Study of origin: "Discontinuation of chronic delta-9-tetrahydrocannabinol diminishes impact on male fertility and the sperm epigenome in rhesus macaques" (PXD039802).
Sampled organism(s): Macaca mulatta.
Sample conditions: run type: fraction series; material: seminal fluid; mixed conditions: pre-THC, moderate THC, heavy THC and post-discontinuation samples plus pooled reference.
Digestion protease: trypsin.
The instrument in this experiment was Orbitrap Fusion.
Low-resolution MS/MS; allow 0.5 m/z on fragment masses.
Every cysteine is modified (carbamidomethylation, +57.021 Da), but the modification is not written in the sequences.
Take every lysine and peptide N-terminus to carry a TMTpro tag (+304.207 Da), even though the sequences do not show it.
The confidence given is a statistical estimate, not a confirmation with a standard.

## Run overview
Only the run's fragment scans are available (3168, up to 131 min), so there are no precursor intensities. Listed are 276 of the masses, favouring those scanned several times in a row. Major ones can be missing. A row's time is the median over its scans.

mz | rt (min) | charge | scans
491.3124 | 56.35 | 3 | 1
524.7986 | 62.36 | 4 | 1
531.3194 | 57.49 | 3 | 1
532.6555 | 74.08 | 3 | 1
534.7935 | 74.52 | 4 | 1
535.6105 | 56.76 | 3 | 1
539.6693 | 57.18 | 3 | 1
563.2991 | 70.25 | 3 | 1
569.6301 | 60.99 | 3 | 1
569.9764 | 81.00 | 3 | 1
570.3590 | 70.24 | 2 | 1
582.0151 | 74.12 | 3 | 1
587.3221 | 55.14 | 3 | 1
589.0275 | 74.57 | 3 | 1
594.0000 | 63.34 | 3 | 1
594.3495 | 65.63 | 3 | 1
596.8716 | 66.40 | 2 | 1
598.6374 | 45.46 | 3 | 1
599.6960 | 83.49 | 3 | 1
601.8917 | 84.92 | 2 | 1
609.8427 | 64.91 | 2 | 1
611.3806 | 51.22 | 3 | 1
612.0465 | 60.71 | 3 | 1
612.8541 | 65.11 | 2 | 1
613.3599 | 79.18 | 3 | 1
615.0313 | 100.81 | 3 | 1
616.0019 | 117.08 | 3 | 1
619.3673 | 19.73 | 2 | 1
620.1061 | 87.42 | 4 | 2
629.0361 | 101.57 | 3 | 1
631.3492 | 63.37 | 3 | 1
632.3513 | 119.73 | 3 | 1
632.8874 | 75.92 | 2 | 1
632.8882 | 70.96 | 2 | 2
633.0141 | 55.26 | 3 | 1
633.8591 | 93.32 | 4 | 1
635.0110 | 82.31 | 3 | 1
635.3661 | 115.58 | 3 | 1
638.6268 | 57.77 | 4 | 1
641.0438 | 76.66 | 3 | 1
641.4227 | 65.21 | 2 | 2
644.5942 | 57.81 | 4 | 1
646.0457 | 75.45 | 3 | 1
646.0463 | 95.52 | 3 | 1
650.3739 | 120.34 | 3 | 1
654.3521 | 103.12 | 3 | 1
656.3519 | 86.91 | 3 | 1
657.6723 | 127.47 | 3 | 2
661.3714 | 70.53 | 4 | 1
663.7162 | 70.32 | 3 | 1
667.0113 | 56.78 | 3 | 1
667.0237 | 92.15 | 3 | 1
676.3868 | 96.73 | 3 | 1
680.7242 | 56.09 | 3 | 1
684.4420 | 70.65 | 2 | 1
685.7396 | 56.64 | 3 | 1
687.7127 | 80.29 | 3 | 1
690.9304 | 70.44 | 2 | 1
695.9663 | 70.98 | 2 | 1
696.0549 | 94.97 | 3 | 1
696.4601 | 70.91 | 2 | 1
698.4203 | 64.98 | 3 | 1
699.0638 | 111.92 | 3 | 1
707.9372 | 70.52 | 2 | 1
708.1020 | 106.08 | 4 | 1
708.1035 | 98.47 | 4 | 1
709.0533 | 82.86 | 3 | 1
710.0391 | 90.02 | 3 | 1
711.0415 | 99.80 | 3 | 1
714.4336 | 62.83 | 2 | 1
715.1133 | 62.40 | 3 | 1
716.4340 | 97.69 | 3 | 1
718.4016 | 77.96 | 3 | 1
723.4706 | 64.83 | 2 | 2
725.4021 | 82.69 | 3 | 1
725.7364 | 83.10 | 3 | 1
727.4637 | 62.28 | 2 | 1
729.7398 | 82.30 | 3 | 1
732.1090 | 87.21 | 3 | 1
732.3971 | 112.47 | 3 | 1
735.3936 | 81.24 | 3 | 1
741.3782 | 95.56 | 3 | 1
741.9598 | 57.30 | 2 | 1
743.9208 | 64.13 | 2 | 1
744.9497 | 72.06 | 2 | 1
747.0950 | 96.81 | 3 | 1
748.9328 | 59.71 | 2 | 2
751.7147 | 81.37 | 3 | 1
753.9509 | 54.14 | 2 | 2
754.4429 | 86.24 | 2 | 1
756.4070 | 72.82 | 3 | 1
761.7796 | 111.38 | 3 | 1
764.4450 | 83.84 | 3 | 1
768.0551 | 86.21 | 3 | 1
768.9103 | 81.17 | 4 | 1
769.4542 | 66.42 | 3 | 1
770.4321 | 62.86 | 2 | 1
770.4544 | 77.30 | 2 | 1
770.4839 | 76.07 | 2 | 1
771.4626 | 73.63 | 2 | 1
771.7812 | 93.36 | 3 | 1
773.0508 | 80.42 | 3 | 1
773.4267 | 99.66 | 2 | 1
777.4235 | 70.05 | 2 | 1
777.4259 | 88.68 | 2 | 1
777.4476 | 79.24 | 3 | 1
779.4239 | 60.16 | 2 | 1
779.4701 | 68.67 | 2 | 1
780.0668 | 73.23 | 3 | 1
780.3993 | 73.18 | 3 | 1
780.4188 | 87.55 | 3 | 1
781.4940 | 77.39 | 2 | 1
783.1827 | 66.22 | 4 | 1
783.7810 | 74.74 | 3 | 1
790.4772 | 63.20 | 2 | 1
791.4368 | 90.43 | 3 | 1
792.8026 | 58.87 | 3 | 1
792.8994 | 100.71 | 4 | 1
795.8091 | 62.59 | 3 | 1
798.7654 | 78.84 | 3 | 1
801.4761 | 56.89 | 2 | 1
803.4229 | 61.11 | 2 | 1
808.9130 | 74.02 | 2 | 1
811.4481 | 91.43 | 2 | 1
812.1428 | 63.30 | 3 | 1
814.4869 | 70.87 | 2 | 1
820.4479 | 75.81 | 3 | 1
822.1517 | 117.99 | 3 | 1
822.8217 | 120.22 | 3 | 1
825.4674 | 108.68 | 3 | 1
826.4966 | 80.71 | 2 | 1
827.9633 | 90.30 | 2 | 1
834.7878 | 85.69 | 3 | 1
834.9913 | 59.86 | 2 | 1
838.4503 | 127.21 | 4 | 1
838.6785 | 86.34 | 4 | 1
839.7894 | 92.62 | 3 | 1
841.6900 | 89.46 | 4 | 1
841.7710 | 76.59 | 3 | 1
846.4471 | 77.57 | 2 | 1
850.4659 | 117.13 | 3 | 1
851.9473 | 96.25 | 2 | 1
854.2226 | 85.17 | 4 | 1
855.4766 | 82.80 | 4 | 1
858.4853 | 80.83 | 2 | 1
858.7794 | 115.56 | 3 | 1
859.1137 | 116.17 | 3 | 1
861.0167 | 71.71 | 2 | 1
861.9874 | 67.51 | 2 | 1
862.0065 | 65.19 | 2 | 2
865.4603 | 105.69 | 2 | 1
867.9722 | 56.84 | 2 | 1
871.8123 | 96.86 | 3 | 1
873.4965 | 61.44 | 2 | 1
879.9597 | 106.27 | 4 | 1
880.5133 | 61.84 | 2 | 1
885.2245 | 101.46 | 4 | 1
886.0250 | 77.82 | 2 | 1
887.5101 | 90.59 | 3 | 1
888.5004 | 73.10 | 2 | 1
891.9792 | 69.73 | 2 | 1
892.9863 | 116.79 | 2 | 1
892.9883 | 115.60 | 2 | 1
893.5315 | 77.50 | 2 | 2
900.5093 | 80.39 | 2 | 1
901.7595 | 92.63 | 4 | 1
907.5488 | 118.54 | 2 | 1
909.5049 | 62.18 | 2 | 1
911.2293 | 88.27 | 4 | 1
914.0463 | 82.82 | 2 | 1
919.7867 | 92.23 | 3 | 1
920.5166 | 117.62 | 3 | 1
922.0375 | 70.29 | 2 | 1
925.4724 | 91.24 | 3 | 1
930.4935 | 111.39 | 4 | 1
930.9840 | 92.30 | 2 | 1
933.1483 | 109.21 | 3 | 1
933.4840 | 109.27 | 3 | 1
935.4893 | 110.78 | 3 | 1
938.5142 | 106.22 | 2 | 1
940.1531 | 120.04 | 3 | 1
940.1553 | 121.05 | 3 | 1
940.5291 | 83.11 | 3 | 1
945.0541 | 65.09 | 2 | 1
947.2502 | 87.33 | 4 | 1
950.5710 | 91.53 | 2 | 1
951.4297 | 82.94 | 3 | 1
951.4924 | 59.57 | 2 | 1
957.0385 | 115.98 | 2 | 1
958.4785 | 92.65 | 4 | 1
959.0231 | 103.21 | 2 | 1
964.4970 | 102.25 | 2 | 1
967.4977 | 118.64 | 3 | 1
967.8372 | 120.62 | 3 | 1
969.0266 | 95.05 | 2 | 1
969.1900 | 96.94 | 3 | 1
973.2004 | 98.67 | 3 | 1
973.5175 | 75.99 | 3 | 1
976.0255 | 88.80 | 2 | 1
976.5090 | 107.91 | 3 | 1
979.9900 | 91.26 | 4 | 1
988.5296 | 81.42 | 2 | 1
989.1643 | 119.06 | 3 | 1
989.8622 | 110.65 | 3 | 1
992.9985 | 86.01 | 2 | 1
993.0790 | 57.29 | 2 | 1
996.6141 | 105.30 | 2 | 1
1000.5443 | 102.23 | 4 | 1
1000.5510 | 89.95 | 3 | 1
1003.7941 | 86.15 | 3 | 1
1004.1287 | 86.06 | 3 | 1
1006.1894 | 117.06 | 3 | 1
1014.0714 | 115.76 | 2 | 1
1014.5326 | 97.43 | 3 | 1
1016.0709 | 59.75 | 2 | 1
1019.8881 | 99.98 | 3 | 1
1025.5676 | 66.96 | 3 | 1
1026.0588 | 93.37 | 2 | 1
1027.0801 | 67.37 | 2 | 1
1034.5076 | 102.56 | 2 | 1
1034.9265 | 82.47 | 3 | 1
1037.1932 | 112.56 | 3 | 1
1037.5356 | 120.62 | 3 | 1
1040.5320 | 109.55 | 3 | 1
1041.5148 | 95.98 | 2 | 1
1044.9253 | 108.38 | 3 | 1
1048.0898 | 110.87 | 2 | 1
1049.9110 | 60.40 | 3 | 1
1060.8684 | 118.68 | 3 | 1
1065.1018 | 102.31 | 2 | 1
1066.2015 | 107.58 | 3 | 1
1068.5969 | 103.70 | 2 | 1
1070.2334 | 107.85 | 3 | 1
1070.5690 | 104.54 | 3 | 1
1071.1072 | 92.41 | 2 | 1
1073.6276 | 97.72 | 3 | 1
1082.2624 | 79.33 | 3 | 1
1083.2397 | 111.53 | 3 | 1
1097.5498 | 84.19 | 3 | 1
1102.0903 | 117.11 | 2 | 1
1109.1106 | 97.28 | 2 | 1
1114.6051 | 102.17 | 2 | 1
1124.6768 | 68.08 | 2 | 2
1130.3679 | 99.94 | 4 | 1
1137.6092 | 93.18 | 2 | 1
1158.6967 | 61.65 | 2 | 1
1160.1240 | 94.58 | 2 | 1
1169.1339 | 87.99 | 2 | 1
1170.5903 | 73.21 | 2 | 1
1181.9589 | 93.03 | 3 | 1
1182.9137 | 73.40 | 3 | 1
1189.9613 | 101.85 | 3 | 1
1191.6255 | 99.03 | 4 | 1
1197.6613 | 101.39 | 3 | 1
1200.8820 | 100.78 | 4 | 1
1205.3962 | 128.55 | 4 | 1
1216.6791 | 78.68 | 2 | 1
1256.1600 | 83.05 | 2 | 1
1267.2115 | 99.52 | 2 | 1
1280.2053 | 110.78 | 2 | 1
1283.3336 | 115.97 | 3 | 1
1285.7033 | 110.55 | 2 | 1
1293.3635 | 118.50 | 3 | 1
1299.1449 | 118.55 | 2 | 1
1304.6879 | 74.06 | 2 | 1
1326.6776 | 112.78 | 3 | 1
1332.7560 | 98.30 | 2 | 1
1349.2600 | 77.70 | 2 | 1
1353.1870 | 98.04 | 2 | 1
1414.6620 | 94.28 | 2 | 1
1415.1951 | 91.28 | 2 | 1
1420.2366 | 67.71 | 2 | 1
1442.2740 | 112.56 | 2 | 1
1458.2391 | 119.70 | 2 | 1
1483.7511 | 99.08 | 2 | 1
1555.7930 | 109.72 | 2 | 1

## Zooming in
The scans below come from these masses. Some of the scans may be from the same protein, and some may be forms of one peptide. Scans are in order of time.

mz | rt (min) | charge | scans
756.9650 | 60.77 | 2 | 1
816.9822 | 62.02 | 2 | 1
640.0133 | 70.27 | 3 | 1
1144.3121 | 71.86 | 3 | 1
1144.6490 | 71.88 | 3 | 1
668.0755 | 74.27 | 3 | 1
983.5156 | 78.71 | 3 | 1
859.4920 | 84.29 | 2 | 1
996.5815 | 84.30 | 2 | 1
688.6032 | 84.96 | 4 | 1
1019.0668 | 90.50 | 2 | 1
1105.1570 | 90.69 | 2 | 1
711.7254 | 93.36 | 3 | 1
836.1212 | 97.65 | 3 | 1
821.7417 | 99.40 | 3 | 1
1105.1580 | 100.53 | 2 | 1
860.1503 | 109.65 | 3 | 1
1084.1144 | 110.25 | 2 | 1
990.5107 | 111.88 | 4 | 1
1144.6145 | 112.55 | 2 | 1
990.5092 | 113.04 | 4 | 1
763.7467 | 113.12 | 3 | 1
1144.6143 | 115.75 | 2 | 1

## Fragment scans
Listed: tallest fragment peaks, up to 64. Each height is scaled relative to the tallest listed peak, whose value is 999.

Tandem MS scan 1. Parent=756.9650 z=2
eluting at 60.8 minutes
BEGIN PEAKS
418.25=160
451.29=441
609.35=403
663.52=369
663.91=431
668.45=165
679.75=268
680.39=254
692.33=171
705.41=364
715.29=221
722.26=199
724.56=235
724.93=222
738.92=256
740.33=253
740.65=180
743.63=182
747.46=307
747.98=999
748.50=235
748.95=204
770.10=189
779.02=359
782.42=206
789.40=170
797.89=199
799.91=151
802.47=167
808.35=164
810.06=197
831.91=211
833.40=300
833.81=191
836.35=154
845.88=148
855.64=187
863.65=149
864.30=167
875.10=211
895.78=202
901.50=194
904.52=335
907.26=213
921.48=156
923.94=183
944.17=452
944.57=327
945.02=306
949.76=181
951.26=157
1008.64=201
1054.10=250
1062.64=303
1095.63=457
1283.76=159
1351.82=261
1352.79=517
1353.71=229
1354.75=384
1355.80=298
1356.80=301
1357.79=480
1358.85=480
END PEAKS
Leading candidate: LSSLQAGTK - 0.99
Protein: Transcobalamin-2 (TCN2, F7G1U8)
Interpreted peaks: 418.25 [b1], 451.29 [y1], 609.35 [y3], 680.39 [y4], 705.41 [b4], 747.98 [parent-H2O++], 808.35 [y5], 833.40 [b5], 904.52 [b6], 921.48 [y6], 1008.64 [y7], 1062.64 [b8], 1095.63 [y8]

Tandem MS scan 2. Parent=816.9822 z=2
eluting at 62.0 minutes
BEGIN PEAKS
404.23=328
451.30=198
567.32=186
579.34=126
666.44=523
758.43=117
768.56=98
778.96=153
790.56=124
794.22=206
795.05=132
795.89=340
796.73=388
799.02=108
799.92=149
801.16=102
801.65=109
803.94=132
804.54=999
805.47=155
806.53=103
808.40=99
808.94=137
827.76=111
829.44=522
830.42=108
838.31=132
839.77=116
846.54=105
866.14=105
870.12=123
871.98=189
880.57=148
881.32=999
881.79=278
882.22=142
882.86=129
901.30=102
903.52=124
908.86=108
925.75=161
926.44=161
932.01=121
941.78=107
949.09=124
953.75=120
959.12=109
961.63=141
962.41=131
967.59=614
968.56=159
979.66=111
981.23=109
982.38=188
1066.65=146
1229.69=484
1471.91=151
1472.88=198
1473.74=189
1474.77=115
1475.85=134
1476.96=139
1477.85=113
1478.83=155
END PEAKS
Leading candidate: VYVYPQQK - 0.99
Protein: Exostosin-1 (EXT1, F7F8Y3)
Interpreted peaks: 404.23 [b1], 451.30 [y1], 567.32 [b2], 579.34 [y2], 666.44 [b3], 804.54 [y4], 805.47 [y4 13C], 829.44 [b4], 830.42 [b4 13C], 926.44 [b5], 967.59 [y5], 968.56 [y5 13C], 1066.65 [y6], 1229.69 [y7]

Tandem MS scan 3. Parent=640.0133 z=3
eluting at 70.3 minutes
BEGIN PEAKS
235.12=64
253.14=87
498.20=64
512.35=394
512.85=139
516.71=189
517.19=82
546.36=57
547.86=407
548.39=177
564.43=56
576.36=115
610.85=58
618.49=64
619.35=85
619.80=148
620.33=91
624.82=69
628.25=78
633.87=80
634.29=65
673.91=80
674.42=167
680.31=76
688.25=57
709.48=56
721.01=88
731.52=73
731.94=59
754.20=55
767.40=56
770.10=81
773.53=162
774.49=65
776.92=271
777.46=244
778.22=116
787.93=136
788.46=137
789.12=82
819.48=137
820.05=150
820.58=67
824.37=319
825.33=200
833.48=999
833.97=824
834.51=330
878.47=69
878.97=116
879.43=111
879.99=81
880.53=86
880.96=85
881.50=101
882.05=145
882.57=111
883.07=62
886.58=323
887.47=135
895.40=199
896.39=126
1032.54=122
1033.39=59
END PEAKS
Leading candidate: LQQVLHAGSGPCLPH - 0.99
Protein: Serpin family F member 2 (SERPINF2, F7BTD3)
Interpreted peaks: 235.12 [y2-H2O], 253.14 [y2], 512.35 [b6++], 516.71 [y10++], 546.36 [b2], 547.86 [b7++], 564.43 [y11-H2O++], 576.36 [b8++], 610.85 [b9-H2O++], 619.80 [b9++], 674.42 [b3], 680.31 [y6], 767.40 [y7], 773.53 [b4], 774.49 [b4 13C], 776.92 [b12++], 824.37 [y8], 825.33 [y8 13C], 833.48 [b13++], 882.05 [b14++], 886.58 [b5], 887.47 [b5 13C], 895.40 [y9], 896.39 [y9 13C], 1032.54 [y10], 1033.39 [y10 13C]

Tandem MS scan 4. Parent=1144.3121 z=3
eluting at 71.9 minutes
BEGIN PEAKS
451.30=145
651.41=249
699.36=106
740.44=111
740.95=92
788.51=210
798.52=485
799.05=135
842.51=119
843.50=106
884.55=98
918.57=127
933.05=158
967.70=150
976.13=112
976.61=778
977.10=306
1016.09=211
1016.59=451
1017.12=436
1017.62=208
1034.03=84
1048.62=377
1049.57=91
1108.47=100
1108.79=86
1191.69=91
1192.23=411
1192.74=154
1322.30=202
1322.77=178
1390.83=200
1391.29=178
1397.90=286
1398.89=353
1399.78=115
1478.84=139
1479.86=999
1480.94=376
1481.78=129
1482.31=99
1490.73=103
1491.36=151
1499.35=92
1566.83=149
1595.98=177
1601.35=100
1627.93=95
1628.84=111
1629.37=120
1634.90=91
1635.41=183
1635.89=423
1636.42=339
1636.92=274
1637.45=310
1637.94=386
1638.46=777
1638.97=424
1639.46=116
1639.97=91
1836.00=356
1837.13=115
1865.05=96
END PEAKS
Leading candidate: ELKEQQDSPGDKDFLHSLK - 0.99
Protein: Serpin family F member 2 (SERPINF2, F7BTD3)
Interpreted peaks: 451.30 [y1], 651.41 [y3], 740.44 [b7++], 788.51 [y4], 798.52 [y8++], 884.55 [y10++ or y5-NH3], 918.57 [b11++], 933.05 [y11++], 967.70 [y12-H2O++], 976.61 [y12++], 1034.03 [y13++], 1048.62 [y6], 1049.57 [y6 13C], 1108.79 [b4], 1192.23 [b13++], 1322.30 [b15++], 1390.83 [b16++], 1479.86 [b7], 1480.94 [b7 13C], 1482.31 [b18-NH3++ or b18-H2O++], 1499.35 [y18++], 1566.83 [b8], 1595.98 [y8], 1836.00 [b11], 1837.13 [b11 13C], 1865.05 [y11]

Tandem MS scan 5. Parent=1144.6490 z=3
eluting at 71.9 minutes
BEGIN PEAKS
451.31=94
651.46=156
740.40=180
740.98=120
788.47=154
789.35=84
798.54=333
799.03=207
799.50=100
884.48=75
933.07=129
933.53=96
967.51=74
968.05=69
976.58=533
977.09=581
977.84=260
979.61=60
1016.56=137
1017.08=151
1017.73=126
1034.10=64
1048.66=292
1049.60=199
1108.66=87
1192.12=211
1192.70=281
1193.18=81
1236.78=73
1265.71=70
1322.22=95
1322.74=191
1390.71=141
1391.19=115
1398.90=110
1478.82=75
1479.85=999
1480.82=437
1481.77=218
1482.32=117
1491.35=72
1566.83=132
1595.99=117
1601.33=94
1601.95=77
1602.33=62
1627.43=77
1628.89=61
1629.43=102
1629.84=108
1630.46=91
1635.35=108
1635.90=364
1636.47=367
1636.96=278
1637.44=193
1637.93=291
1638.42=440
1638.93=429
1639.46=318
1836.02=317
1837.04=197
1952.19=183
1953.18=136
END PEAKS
Leading candidate: ELKEQQDSPGDKDFLHSLK at M+1 - 0.99
Protein: Serpin family F member 2 (SERPINF2, F7BTD3)
Interpreted peaks: 451.31 [y1], 651.46 [y3], 740.40 [b7++], 788.47 [y4], 789.35 [y4 13C], 798.54 [y8++], 933.07 [y11++], 967.51 [y12-H2O++], 976.58 [y12++], 979.61 [b3], 1034.10 [y13++], 1048.66 [y6], 1049.60 [y6 13C], 1108.66 [b4], 1192.12 [b13++], 1236.78 [b5], 1265.71 [b14++], 1322.22 [b15++], 1390.71 [b16++], 1479.85 [b7], 1480.82 [b7 13C], 1566.83 [b8], 1595.99 [y8], 1836.02 [b11], 1837.04 [b11 13C], 1952.19 [y12], 1953.18 [y12 13C]

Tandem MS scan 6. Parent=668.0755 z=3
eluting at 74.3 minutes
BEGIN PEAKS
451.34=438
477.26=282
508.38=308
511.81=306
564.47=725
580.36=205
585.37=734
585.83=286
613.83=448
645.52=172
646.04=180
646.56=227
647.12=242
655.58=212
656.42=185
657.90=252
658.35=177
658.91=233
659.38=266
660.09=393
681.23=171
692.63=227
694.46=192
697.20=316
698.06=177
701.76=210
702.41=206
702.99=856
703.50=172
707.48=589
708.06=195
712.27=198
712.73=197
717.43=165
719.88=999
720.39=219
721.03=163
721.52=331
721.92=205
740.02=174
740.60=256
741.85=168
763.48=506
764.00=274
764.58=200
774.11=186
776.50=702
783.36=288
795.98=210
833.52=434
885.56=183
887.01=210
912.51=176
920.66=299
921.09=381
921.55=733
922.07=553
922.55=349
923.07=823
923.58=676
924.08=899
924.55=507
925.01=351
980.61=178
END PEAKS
Leading candidate: GDKLFGPDLK - 0.99
Protein: Serpin family F member 2 (SERPINF2, F7BTD3)
Interpreted peaks: 451.34 [y1], 477.26 [b2], 511.81 [b4++], 564.47 [y2], 585.37 [b5++], 613.83 [b6++], 719.88 [b8++], 763.48 [y8++], 776.50 [y4], 833.52 [y5], 980.61 [y6]

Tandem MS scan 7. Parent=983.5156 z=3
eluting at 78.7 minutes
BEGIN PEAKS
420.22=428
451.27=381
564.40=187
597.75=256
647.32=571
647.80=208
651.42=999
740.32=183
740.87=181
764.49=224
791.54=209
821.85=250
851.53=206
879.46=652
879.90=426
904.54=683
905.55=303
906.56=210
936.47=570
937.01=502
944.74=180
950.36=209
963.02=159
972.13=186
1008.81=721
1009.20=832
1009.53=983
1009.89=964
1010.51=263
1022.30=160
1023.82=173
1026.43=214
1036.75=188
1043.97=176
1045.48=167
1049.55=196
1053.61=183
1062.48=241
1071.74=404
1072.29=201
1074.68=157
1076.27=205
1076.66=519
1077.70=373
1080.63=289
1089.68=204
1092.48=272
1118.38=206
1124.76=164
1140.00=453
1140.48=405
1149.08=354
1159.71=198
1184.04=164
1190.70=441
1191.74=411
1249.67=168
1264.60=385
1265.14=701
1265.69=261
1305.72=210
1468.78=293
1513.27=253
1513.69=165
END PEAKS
Leading candidate: DPAGHFHQVWYDNPQSISLK at M+1 - 0.99
Protein: Di-N-acetylchitobiase (EGK_21572, G8F195)
Interpreted peaks: 420.22 [b1], 451.27 [y1], 564.40 [y2], 597.75 [b8++], 647.32 [b9++], 651.42 [y3], 740.32 [b10++], 764.49 [y4], 821.85 [b11++], 851.53 [y5], 879.46 [b12++], 936.47 [b13++], 1009.89 [y14++], 1074.68 [y15-H2O++], 1076.66 [y7], 1077.70 [y7 13C], 1092.48 [b16++], 1140.00 [b17-H2O++], 1149.08 [b17++], 1184.04 [b18-NH3++ or b18-H2O++], 1190.70 [y8], 1191.74 [y8 13C], 1265.14 [y19++], 1305.72 [y9], 1468.78 [y10]

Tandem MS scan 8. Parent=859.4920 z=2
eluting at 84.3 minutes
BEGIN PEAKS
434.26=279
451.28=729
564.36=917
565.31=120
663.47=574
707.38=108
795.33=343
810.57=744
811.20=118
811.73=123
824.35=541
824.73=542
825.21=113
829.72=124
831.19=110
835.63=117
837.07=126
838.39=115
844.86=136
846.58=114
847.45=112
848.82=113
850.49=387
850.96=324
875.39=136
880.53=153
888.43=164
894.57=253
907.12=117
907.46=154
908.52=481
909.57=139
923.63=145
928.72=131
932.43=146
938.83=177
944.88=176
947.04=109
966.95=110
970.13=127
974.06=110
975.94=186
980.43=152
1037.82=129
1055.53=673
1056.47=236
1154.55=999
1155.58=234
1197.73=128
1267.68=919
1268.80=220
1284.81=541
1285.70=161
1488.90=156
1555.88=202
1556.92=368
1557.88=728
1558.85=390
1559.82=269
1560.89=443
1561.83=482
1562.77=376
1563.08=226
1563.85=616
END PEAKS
Leading candidate: ESCNLFVLK - 0.99
Protein: 72 kDa type IV collagenase (MMP2, H9Z1R6)
Interpreted peaks: 434.26 [b1], 451.28 [y1], 564.36 [y2], 565.31 [y2 13C], 663.47 [y3], 795.33 [b4], 810.57 [y4], 850.49 [parent-H2O++], 908.52 [b5], 909.57 [b5 13C], 923.63 [y5], 1037.82 [y6], 1055.53 [b6], 1056.47 [b6 13C], 1154.55 [b7], 1155.58 [b7 13C], 1197.73 [y7], 1267.68 [b8], 1268.80 [b8 13C], 1284.81 [y8], 1285.70 [y8 13C]

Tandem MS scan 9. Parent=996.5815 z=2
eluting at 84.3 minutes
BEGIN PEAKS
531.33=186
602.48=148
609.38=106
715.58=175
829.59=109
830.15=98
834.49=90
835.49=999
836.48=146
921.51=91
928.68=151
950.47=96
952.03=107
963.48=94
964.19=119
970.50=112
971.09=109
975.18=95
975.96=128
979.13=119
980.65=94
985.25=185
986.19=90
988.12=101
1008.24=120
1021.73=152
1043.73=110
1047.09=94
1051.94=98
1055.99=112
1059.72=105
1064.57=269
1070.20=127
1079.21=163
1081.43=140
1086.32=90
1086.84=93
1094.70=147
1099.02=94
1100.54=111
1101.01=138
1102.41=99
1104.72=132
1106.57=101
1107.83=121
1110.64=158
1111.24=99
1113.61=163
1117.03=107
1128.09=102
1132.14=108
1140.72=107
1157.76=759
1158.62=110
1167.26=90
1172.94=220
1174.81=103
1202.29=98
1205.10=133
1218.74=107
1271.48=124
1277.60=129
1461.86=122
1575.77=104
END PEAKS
Leading candidate: LIAINVNDPEASK - 0.99
Protein: inorganic diphosphatase (PPA2, F6PMS8)
Interpreted peaks: 531.33 [b2], 602.48 [b3], 609.38 [y3], 715.58 [b4], 829.59 [b5], 835.49 [y5], 836.48 [y5 13C], 928.68 [b6], 950.47 [y6], 1064.57 [y7], 1140.72 [b8-NH3], 1157.76 [b8], 1158.62 [b8 13C], 1277.60 [y9], 1461.86 [y11]

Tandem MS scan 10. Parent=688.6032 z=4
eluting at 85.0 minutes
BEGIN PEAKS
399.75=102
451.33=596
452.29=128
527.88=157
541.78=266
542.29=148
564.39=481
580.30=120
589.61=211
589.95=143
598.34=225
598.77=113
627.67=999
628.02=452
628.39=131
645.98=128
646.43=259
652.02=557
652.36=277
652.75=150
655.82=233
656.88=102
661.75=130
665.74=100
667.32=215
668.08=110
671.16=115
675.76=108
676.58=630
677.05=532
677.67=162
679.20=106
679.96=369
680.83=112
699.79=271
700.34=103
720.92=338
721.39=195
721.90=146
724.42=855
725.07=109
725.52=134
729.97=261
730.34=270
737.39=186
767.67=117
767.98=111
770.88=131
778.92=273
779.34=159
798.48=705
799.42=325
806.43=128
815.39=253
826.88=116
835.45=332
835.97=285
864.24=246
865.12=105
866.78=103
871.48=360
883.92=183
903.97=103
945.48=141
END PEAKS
Leading candidate: HLQDFHLN[Deamidated]GFDHNFCLK - 0.95
Protein: Aldose 1-epimerase (GALM, F7GQT3)
Interpreted peaks: 399.75 [b4++], 451.33 [y1], 452.29 [y1 13C], 541.78 [b6++], 564.39 [y2], 598.34 [b7++], 627.67 [b13+++], 652.02 [y13+++], 655.82 [b8++], 721.39 [y9++], 724.42 [y3], 778.92 [y10++], 798.48 [b4], 799.42 [b4 13C], 815.39 [b11++], 835.45 [y11++], 871.48 [y4], 883.92 [b12++], 903.97 [y12++], 945.48 [b5]

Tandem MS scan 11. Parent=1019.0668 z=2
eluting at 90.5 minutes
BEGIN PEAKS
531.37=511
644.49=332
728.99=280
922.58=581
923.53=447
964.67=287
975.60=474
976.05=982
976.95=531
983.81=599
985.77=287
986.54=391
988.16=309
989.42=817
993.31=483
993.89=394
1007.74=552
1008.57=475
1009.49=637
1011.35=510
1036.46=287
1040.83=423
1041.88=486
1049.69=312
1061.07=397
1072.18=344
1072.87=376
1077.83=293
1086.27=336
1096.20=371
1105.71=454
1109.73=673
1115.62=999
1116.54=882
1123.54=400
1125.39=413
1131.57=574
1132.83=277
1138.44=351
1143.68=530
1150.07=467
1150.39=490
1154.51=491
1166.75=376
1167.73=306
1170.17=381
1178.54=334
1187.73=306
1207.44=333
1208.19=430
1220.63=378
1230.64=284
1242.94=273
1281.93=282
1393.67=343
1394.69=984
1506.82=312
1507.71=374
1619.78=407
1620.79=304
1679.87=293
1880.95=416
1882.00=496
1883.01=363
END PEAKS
Leading candidate: LLIYDASNLQSGVPSR - 0.90
Protein: IGKV1-38*01 (IGKV1-38, A0AA48P8T5)
Interpreted peaks: 531.37 [b2], 644.49 [b3], 922.58 [b5], 975.60 [b6-H2O], 1115.62 [y11], 1116.54 [y11 13C], 1230.64 [y12], 1393.67 [y13], 1506.82 [y14], 1619.78 [y15], 1620.79 [y15 13C]

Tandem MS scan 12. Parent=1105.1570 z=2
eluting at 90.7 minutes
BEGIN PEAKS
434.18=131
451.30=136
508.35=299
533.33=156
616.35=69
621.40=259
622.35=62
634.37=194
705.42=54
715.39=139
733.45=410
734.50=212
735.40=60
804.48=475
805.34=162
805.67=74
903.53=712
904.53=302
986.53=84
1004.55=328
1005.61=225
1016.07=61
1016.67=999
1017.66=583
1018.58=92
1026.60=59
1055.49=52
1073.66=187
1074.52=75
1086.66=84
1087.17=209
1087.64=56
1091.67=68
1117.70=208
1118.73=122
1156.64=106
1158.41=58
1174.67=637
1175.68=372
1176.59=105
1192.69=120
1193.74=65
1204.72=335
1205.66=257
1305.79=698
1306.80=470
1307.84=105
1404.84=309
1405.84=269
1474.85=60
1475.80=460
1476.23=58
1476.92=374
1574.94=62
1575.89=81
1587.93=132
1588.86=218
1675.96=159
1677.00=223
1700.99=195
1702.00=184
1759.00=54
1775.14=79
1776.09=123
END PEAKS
Leading candidate: EVTVAVTSTPNAILGK at M+1 - 0.90
Protein: Protein-glutamine gamma-glutamyltransferase 4 (TGM4, A0A5F8AHV0)
Interpreted peaks: 434.18 [b1], 451.30 [y1], 508.35 [y2], 533.33 [b2], 616.35 [b3-H2O], 621.40 [y3], 622.35 [y3 13C], 634.37 [b3], 705.42 [a4], 715.39 [b4-H2O], 733.45 [b4], 734.50 [y4], 735.40 [y4 13C], 804.48 [b5], 805.34 [b5 13C], 903.53 [b6], 904.53 [b6 13C], 986.53 [b7-H2O], 1004.55 [b7], 1005.61 [b7 13C], 1016.67 [y7], 1017.66 [y7 13C], 1073.66 [b8-H2O], 1074.52 [b8-H2O 13C], 1091.67 [b8], 1117.70 [y8], 1118.73 [y8 13C], 1174.67 [b9-H2O], 1175.68 [b9-H2O 13C], 1192.69 [b9], 1193.74 [b9 13C], 1204.72 [y9], 1205.66 [y9 13C], 1305.79 [y10], 1306.80 [y10 13C], 1404.84 [y11], 1405.84 [y11 13C], 1474.85 [b12], 1475.80 [y12], 1574.94 [y13], 1587.93 [b13], 1675.96 [y14], 1700.99 [b14], 1702.00 [b14 13C], 1775.14 [y15]

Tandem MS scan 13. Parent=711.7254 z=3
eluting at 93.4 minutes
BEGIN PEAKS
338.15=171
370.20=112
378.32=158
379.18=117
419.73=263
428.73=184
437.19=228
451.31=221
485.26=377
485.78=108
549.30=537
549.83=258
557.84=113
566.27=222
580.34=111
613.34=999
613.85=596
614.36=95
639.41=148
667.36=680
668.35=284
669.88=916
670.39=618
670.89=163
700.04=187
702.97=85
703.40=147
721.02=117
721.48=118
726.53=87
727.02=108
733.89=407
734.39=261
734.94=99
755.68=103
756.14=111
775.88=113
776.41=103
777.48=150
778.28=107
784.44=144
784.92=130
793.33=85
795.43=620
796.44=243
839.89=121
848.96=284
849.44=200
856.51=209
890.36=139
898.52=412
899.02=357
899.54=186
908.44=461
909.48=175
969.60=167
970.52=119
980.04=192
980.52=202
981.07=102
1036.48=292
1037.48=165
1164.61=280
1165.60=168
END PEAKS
Leading candidate: HLDSVLQQLQTEVYR - 0.99
Protein: Insulin-like growth factor-binding protein 6 (IGFBP6, H9FTZ5)
Interpreted peaks: 338.15 [y2], 428.73 [b5++], 437.19 [y3], 485.26 [b6++], 549.30 [b7++], 566.27 [y4], 613.34 [b8++], 639.41 [y10++], 667.36 [y5], 668.35 [y5 13C], 669.88 [b9++], 670.39 [b3], 733.89 [b10++], 784.44 [b11++], 795.43 [y6], 796.44 [y6 13C], 848.96 [b12++], 856.51 [b5], 898.52 [b13++], 908.44 [y7], 909.48 [y7 13C], 969.60 [b6], 970.52 [b6 13C], 980.52 [b14++], 1036.48 [y8], 1037.48 [y8 13C], 1164.61 [y9], 1165.60 [y9 13C]

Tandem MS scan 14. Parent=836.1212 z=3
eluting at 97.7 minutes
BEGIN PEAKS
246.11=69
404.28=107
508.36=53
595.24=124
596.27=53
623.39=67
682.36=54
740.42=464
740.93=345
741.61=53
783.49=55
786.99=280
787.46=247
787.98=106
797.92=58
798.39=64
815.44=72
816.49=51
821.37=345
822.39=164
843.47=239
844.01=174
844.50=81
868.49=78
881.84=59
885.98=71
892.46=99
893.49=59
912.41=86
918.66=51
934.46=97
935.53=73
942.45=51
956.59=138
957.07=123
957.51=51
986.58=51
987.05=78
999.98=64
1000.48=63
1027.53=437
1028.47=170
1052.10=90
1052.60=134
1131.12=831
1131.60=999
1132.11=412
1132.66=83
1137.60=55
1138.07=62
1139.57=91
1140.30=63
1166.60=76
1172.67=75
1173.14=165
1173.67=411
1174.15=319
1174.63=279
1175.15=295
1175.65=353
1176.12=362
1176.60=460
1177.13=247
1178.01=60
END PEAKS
Leading candidate: VMFTEDLKLPESFDAR - 0.99
Protein: Cathepsin B (CTSB, A0A5F7ZQG5)
Interpreted peaks: 246.11 [y2], 404.28 [b1], 508.36 [y4], 595.24 [y5], 596.27 [y5 13C], 682.36 [b3], 740.42 [y10++], 783.49 [b4], 786.99 [b8++], 797.92 [y11++], 821.37 [y7], 822.39 [y7 13C], 843.47 [b9++], 892.46 [b10++], 912.41 [b5], 934.46 [y8], 935.53 [y8 13C], 956.59 [b11++], 986.58 [y14++], 999.98 [b12++], 1027.53 [b6], 1028.47 [b6 13C], 1052.10 [y15++], 1131.60 [b14++], 1166.60 [b15++]

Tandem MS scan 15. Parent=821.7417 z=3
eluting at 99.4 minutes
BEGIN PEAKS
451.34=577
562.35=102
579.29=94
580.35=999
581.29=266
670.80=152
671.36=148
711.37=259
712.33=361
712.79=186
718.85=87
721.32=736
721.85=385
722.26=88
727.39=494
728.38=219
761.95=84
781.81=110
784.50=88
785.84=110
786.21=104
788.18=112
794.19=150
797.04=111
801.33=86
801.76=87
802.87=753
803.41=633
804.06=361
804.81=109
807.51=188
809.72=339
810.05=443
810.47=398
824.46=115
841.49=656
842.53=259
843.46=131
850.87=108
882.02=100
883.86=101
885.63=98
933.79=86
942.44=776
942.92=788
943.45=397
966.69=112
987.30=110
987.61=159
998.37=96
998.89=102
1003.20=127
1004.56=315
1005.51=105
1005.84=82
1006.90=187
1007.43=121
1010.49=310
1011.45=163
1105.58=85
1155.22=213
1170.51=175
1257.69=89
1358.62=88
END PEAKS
Leading candidate: SDGFLWCSTTYNFEK - 0.99
Protein: 72 kDa type IV collagenase (MMP2, H9Z1R6)
Interpreted peaks: 451.34 [y1], 562.35 [y2-H2O], 580.35 [y2], 581.29 [y2 13C], 670.80 [b9-H2O++], 711.37 [b4], 721.32 [b10-H2O++], 727.39 [y3], 728.38 [y3 13C], 802.87 [b11-H2O++], 824.46 [b5], 841.49 [y4], 842.53 [y4 13C], 942.92 [b13++], 1004.56 [y5], 1005.51 [y5 13C], 1006.90 [b14++], 1010.49 [b6], 1011.45 [b6 13C], 1105.58 [y6], 1170.51 [b7], 1257.69 [b8], 1358.62 [b9]

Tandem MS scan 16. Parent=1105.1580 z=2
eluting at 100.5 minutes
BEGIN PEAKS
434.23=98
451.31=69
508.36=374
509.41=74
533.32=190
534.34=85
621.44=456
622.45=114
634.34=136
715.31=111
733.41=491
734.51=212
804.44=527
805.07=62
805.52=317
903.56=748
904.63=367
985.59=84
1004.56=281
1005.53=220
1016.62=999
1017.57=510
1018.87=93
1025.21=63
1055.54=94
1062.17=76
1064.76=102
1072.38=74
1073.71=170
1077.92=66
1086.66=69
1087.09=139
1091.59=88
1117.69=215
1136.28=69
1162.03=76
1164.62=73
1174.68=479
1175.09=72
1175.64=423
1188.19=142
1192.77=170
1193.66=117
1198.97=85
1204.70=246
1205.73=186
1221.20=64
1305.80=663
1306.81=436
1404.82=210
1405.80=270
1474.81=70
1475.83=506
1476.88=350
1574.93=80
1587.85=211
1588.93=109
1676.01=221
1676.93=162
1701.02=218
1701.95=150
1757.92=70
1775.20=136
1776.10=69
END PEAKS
Leading candidate: EVTVAVTSTPNAILGK at M+1 - 0.90
Protein: Protein-glutamine gamma-glutamyltransferase 4 (TGM4, A0A5F8AHV0)
Interpreted peaks: 434.23 [b1], 451.31 [y1], 508.36 [y2], 509.41 [y2 13C], 533.32 [b2], 534.34 [b2 13C], 621.44 [y3], 622.45 [y3 13C], 634.34 [b3], 715.31 [b4-H2O], 733.41 [b4], 734.51 [y4], 804.44 [b5], 903.56 [b6], 904.63 [b6 13C], 1004.56 [b7], 1005.53 [b7 13C], 1016.62 [y7], 1017.57 [y7 13C], 1091.59 [b8], 1117.69 [y8], 1164.62 [a9], 1174.68 [b9-H2O], 1192.77 [b9], 1193.66 [b9 13C], 1204.70 [y9], 1205.73 [y9 13C], 1305.80 [y10], 1306.81 [y10 13C], 1404.82 [y11], 1474.81 [b12], 1475.83 [y12], 1476.88 [y12 13C], 1574.93 [y13], 1587.85 [b13], 1588.93 [b13 13C], 1676.01 [y14], 1676.93 [y14 13C], 1701.02 [b14], 1701.95 [b14 13C], 1775.20 [y15], 1776.10 [y15 13C]

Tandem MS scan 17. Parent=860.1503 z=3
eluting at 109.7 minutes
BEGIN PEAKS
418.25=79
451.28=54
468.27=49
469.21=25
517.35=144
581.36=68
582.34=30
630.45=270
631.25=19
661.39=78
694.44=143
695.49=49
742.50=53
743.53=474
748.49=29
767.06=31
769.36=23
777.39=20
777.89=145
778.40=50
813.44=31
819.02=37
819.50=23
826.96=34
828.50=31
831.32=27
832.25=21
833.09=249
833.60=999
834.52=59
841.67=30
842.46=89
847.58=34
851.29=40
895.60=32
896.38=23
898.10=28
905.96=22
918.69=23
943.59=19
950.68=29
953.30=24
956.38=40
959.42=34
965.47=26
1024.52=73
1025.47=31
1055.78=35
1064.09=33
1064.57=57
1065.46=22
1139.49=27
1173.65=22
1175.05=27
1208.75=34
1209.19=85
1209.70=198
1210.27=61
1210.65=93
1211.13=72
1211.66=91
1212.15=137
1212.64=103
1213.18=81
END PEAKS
Leading candidate: FVVYEVLREDEFSPLK - 0.99
Protein: UDP-N-acetylhexosamine pyrophosphorylase (UAP1, A0A5F8A631)
Interpreted peaks: 451.28 [y1], 661.39 [y3], 748.49 [y4], 777.89 [b10++], 813.44 [b4], 819.02 [y11++], 833.60 [b11-H2O++], 842.46 [b11++], 895.60 [y5], 959.42 [b13++], 1024.52 [y6], 1025.47 [y6 13C], 1064.09 [y15++], 1139.49 [y7]

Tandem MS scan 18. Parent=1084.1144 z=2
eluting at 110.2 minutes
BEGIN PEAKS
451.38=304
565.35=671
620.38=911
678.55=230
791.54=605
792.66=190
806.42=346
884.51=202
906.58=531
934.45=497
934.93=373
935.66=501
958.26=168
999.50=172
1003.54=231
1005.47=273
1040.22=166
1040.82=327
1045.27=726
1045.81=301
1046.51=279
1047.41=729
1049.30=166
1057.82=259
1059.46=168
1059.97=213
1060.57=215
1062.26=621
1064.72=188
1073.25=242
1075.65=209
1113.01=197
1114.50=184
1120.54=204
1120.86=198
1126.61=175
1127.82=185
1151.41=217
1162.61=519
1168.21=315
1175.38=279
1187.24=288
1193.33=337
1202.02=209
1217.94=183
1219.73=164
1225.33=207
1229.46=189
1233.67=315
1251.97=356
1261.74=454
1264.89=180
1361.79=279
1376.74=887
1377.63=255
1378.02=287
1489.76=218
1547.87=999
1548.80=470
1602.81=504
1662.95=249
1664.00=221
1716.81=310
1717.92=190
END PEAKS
Leading candidate: SLDWQIDVDLLNK - 0.99
Protein: 26S proteasome non-ATPase regulatory subunit 6 (PSMD6, F7H0I4)
Interpreted peaks: 451.38 [y1], 565.35 [y2], 620.38 [b3], 678.55 [y3], 791.54 [y4], 792.66 [y4 13C], 806.42 [b4], 906.58 [y5], 934.45 [b5], 1120.54 [y7], 1162.61 [b7], 1233.67 [y8], 1261.74 [b8], 1361.79 [y9], 1376.74 [b9], 1377.63 [b9 13C], 1489.76 [b10], 1547.87 [y10], 1548.80 [y10 13C], 1602.81 [b11], 1662.95 [y11], 1664.00 [y11 13C], 1716.81 [b12], 1717.92 [b12 13C]

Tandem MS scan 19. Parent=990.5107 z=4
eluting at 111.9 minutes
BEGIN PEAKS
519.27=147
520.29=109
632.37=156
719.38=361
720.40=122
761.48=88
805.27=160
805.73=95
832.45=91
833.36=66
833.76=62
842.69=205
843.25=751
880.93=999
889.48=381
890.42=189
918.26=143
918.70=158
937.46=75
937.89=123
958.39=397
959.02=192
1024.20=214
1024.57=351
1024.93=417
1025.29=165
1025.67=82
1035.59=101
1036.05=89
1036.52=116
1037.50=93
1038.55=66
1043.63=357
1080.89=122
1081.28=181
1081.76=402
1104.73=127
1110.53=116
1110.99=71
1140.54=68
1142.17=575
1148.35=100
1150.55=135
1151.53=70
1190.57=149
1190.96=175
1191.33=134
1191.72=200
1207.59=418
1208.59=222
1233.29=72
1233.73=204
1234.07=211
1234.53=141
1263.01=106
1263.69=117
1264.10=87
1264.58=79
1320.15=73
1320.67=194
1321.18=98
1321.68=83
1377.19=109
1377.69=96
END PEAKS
Leading candidate: HQDILQPVAGPGHWNDPDMLLIGNFGLSLEQSR - 0.99
Protein: Alpha-galactosidase (EGK_03105, G7N431)
Interpreted peaks: 519.27 [y4], 632.37 [y5], 719.38 [y6], 720.40 [y6 13C], 805.27 [b19+++], 832.45 [y7], 833.76 [y22+++], 843.25 [b20+++], 880.93 [b21+++], 889.48 [y8], 890.42 [y8 13C], 1024.57 [b25+++], 1035.59 [b16++], 1036.52 [y9], 1037.50 [y9 13C], 1043.63 [b26+++], 1150.55 [y10], 1151.53 [y10 13C], 1190.57 [y11-NH3 or b30+++], 1207.59 [y11], 1208.59 [y11 13C], 1263.69 [b20++], 1320.15 [b21++], 1320.67 [y12], 1377.19 [b22++]

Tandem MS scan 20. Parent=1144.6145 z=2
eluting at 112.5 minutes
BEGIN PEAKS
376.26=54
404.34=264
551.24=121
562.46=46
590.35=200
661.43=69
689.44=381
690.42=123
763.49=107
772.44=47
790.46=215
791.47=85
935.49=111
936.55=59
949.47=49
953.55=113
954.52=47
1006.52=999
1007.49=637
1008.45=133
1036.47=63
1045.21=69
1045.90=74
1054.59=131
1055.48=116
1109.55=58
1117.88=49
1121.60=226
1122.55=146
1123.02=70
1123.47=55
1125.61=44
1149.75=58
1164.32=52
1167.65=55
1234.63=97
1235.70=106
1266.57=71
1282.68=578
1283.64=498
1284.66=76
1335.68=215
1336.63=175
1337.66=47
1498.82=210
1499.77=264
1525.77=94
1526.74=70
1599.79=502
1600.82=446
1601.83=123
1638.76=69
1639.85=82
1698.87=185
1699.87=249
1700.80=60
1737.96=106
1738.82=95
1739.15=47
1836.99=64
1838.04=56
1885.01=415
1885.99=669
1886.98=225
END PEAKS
Leading candidate: VWVTYTLDGGELVVNYR - 0.99
Protein: Aldose 1-epimerase (GALM, F7GQT3)
Interpreted peaks: 376.26 [a1], 404.34 [b1], 551.24 [y4], 562.46 [a2], 590.35 [b2], 661.43 [a3], 689.44 [b3], 690.42 [b3 13C], 763.49 [y6], 772.44 [b4-H2O], 790.46 [b4], 791.47 [b4 13C], 935.49 [b5-H2O], 949.47 [y8], 953.55 [b5], 954.52 [b5 13C], 1006.52 [y9], 1007.49 [y9 13C], 1036.47 [b6-H2O], 1054.59 [b6], 1121.60 [y10], 1122.55 [y10 13C], 1149.75 [b7-H2O], 1167.65 [b7], 1234.63 [y11], 1282.68 [b8], 1283.64 [b8 13C], 1335.68 [y12], 1336.63 [y12 13C], 1498.82 [y13], 1525.77 [b11], 1526.74 [b11 13C], 1599.79 [y14], 1600.82 [y14 13C], 1638.76 [b12], 1639.85 [b12 13C], 1698.87 [y15], 1737.96 [b13], 1738.82 [b13 13C], 1836.99 [b14], 1838.04 [b14 13C], 1885.01 [y16]

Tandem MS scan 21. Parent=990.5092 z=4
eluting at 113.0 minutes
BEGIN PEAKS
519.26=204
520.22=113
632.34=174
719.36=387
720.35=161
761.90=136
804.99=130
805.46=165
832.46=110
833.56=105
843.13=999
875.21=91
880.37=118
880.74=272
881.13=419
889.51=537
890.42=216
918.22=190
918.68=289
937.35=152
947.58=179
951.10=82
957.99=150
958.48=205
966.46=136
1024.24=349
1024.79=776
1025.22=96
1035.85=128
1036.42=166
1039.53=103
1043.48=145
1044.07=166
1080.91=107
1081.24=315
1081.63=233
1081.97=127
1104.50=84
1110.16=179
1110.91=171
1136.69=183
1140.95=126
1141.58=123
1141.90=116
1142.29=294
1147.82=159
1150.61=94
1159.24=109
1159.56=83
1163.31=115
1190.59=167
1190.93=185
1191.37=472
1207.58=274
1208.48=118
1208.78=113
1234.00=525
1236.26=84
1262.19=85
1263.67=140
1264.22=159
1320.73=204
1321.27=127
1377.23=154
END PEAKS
Same precursor as scan 19. Recurring here: scan 19's y5, y6, y7, y8, y9, y10, y11 and y12.
Leading candidate: HQDILQPVAGPGHWNDPDMLLIGNFGLSLEQSR - 0.99
Protein: Alpha-galactosidase (EGK_03105, G7N431)
Interpreted peaks: 519.26 [y4], 632.34 [y5], 719.36 [y6], 720.35 [y6 13C], 832.46 [y7], 843.13 [b20+++], 889.51 [y8], 890.42 [y8 13C], 1024.24 [b25+++], 1035.85 [b16++], 1036.42 [y9], 1039.53 [b6], 1081.24 [b27+++], 1136.69 [b7], 1141.58 [b18++], 1150.61 [y10], 1190.59 [y11-NH3 or b30+++], 1207.58 [y11], 1208.48 [y11 13C], 1263.67 [b20++], 1320.73 [y12]

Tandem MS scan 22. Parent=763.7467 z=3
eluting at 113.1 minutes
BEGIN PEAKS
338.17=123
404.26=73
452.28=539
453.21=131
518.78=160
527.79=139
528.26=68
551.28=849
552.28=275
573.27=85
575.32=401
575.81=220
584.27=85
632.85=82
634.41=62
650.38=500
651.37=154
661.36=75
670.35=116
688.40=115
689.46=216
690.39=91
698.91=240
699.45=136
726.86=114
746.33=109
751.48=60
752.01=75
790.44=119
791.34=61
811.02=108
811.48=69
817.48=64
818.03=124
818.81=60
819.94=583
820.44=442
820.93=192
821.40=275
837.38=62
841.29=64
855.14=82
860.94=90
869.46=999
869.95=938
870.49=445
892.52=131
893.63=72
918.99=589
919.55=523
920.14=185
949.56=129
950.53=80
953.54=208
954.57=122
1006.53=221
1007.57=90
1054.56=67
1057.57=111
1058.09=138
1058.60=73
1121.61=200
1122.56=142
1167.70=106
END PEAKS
Leading candidate: VWVTYTLDGGELVVNYR at M+1 - 0.99
Protein: Aldose 1-epimerase (GALM, F7GQT3)
Interpreted peaks: 338.17 [y2], 404.26 [b1], 452.28 [y3], 453.21 [y3 13C], 551.28 [y4], 552.28 [y4 13C], 632.85 [b8-H2O++], 650.38 [y5], 651.37 [y5 13C], 670.35 [b9++], 689.46 [b3], 690.39 [b3 13C], 698.91 [b10++], 790.44 [b4], 791.34 [b4 13C], 811.02 [b12-H2O++], 819.94 [b12++], 869.46 [b13++], 892.52 [y7], 893.63 [y7 13C], 918.99 [b14++], 949.56 [y8], 950.53 [y8 13C], 953.54 [b5], 954.57 [b5 13C], 1006.53 [y9], 1007.57 [y9 13C], 1054.56 [b6], 1057.57 [b16++], 1121.61 [y10], 1122.56 [y10 13C], 1167.70 [b7]

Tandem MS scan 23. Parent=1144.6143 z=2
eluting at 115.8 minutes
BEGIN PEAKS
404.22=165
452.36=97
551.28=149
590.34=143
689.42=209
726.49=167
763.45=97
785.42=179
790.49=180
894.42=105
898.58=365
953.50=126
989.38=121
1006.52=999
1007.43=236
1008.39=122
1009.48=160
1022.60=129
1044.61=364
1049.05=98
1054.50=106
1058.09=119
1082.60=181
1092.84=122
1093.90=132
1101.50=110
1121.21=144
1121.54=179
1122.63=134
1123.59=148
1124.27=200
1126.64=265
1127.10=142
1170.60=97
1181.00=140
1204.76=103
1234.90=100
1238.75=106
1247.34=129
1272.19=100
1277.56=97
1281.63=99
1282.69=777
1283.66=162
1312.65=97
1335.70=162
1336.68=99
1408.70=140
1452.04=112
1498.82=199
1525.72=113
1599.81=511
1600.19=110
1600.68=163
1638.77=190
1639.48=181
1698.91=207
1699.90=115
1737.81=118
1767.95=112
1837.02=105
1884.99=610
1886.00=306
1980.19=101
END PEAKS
The same precursor as scan 20, but 3 min later. The peaks in common include that scan's y6, y9, y10, y12, y13, y14, y15 and y16.
Leading candidate: VWVTYTLDGGELVVNYR - 0.99
Protein: Aldose 1-epimerase (GALM, F7GQT3)
Interpreted peaks: 404.22 [b1], 452.36 [y3], 551.28 [y4], 590.34 [b2], 689.42 [b3], 763.45 [y6], 790.49 [b4], 953.50 [b5], 1006.52 [y9], 1007.43 [y9 13C], 1054.50 [b6], 1121.54 [y10], 1122.63 [y10 13C], 1282.69 [b8], 1283.66 [b8 13C], 1335.70 [y12], 1336.68 [y12 13C], 1498.82 [y13], 1525.72 [b11], 1599.81 [y14], 1638.77 [b12], 1698.91 [y15], 1699.90 [y15 13C], 1737.81 [b13], 1837.02 [b14], 1884.99 [y16], 1886.00 [y16 13C]

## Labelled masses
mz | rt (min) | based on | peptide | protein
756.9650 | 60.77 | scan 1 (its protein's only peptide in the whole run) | LSSLQAGTK | TCN2 (rests on one peptide)
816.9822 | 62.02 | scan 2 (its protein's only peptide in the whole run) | VYVYPQQK | EXT1 (rests on one peptide)
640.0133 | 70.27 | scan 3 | LQQVLHAGSGPCLPH | SERPINF2
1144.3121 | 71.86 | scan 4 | ELKEQQDSPGDKDFLHSLK | SERPINF2
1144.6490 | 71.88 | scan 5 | ELKEQQDSPGDKDFLHSLK at M+1 | SERPINF2
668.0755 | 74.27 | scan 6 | GDKLFGPDLK | SERPINF2
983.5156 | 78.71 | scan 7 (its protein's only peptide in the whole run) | DPAGHFHQVWYDNPQSISLK at M+1 | Di-N-acetylchitobiase (G8F195) (rests on one peptide)
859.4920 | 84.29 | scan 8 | ESCNLFVLK | MMP2
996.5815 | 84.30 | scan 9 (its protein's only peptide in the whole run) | LIAINVNDPEASK | PPA2 (rests on one peptide)
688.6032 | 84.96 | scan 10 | HLQDFHLN[Deamidated]GFDHNFCLK | GALM
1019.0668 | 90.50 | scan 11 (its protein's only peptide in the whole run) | LLIYDASNLQSGVPSR | IGKV1-38 (rests on one peptide)
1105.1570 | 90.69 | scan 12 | EVTVAVTSTPNAILGK at M+1 | TGM4
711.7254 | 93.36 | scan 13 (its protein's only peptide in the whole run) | HLDSVLQQLQTEVYR | IGFBP6 (rests on one peptide)
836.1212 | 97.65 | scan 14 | VMFTEDLKLPESFDAR | CTSB
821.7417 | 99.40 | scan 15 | SDGFLWCSTTYNFEK | MMP2
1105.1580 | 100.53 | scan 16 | EVTVAVTSTPNAILGK at M+1 | TGM4
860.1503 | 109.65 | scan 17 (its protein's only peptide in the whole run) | FVVYEVLREDEFSPLK | UAP1 (rests on one peptide)
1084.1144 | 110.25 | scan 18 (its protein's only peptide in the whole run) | SLDWQIDVDLLNK | PSMD6 (rests on one peptide)
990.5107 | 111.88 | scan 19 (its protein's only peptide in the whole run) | HQDILQPVAGPGHWNDPDMLLIGNFGLSLEQSR | Alpha-galactosidase (G7N431) (rests on one peptide)
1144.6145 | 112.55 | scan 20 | VWVTYTLDGGELVVNYR | GALM
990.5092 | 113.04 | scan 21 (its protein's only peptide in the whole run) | HQDILQPVAGPGHWNDPDMLLIGNFGLSLEQSR | Alpha-galactosidase (G7N431) (rests on one peptide)
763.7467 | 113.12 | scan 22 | VWVTYTLDGGELVVNYR at M+1 | GALM
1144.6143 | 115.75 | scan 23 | VWVTYTLDGGELVVNYR | GALM

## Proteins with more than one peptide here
- Scans 3, 4, 5 and 6: 3 peptides of Serpin family F member 2 (SERPINF2, F7BTD3). These scans cover residues 235-249, 546-564 and 569-578 of its 594 residues.
- Scans 8 and 15: 2 peptides of 72 kDa type IV collagenase (MMP2, H9Z1R6). These scans cover residues 63-71 and 253-267 of its 660 residues.
- Scans 10, 20, 22 and 23: 2 peptides of Aldose 1-epimerase (GALM, F7GQT3). These scans cover residues 146-162 and 233-249 of its 342 residues.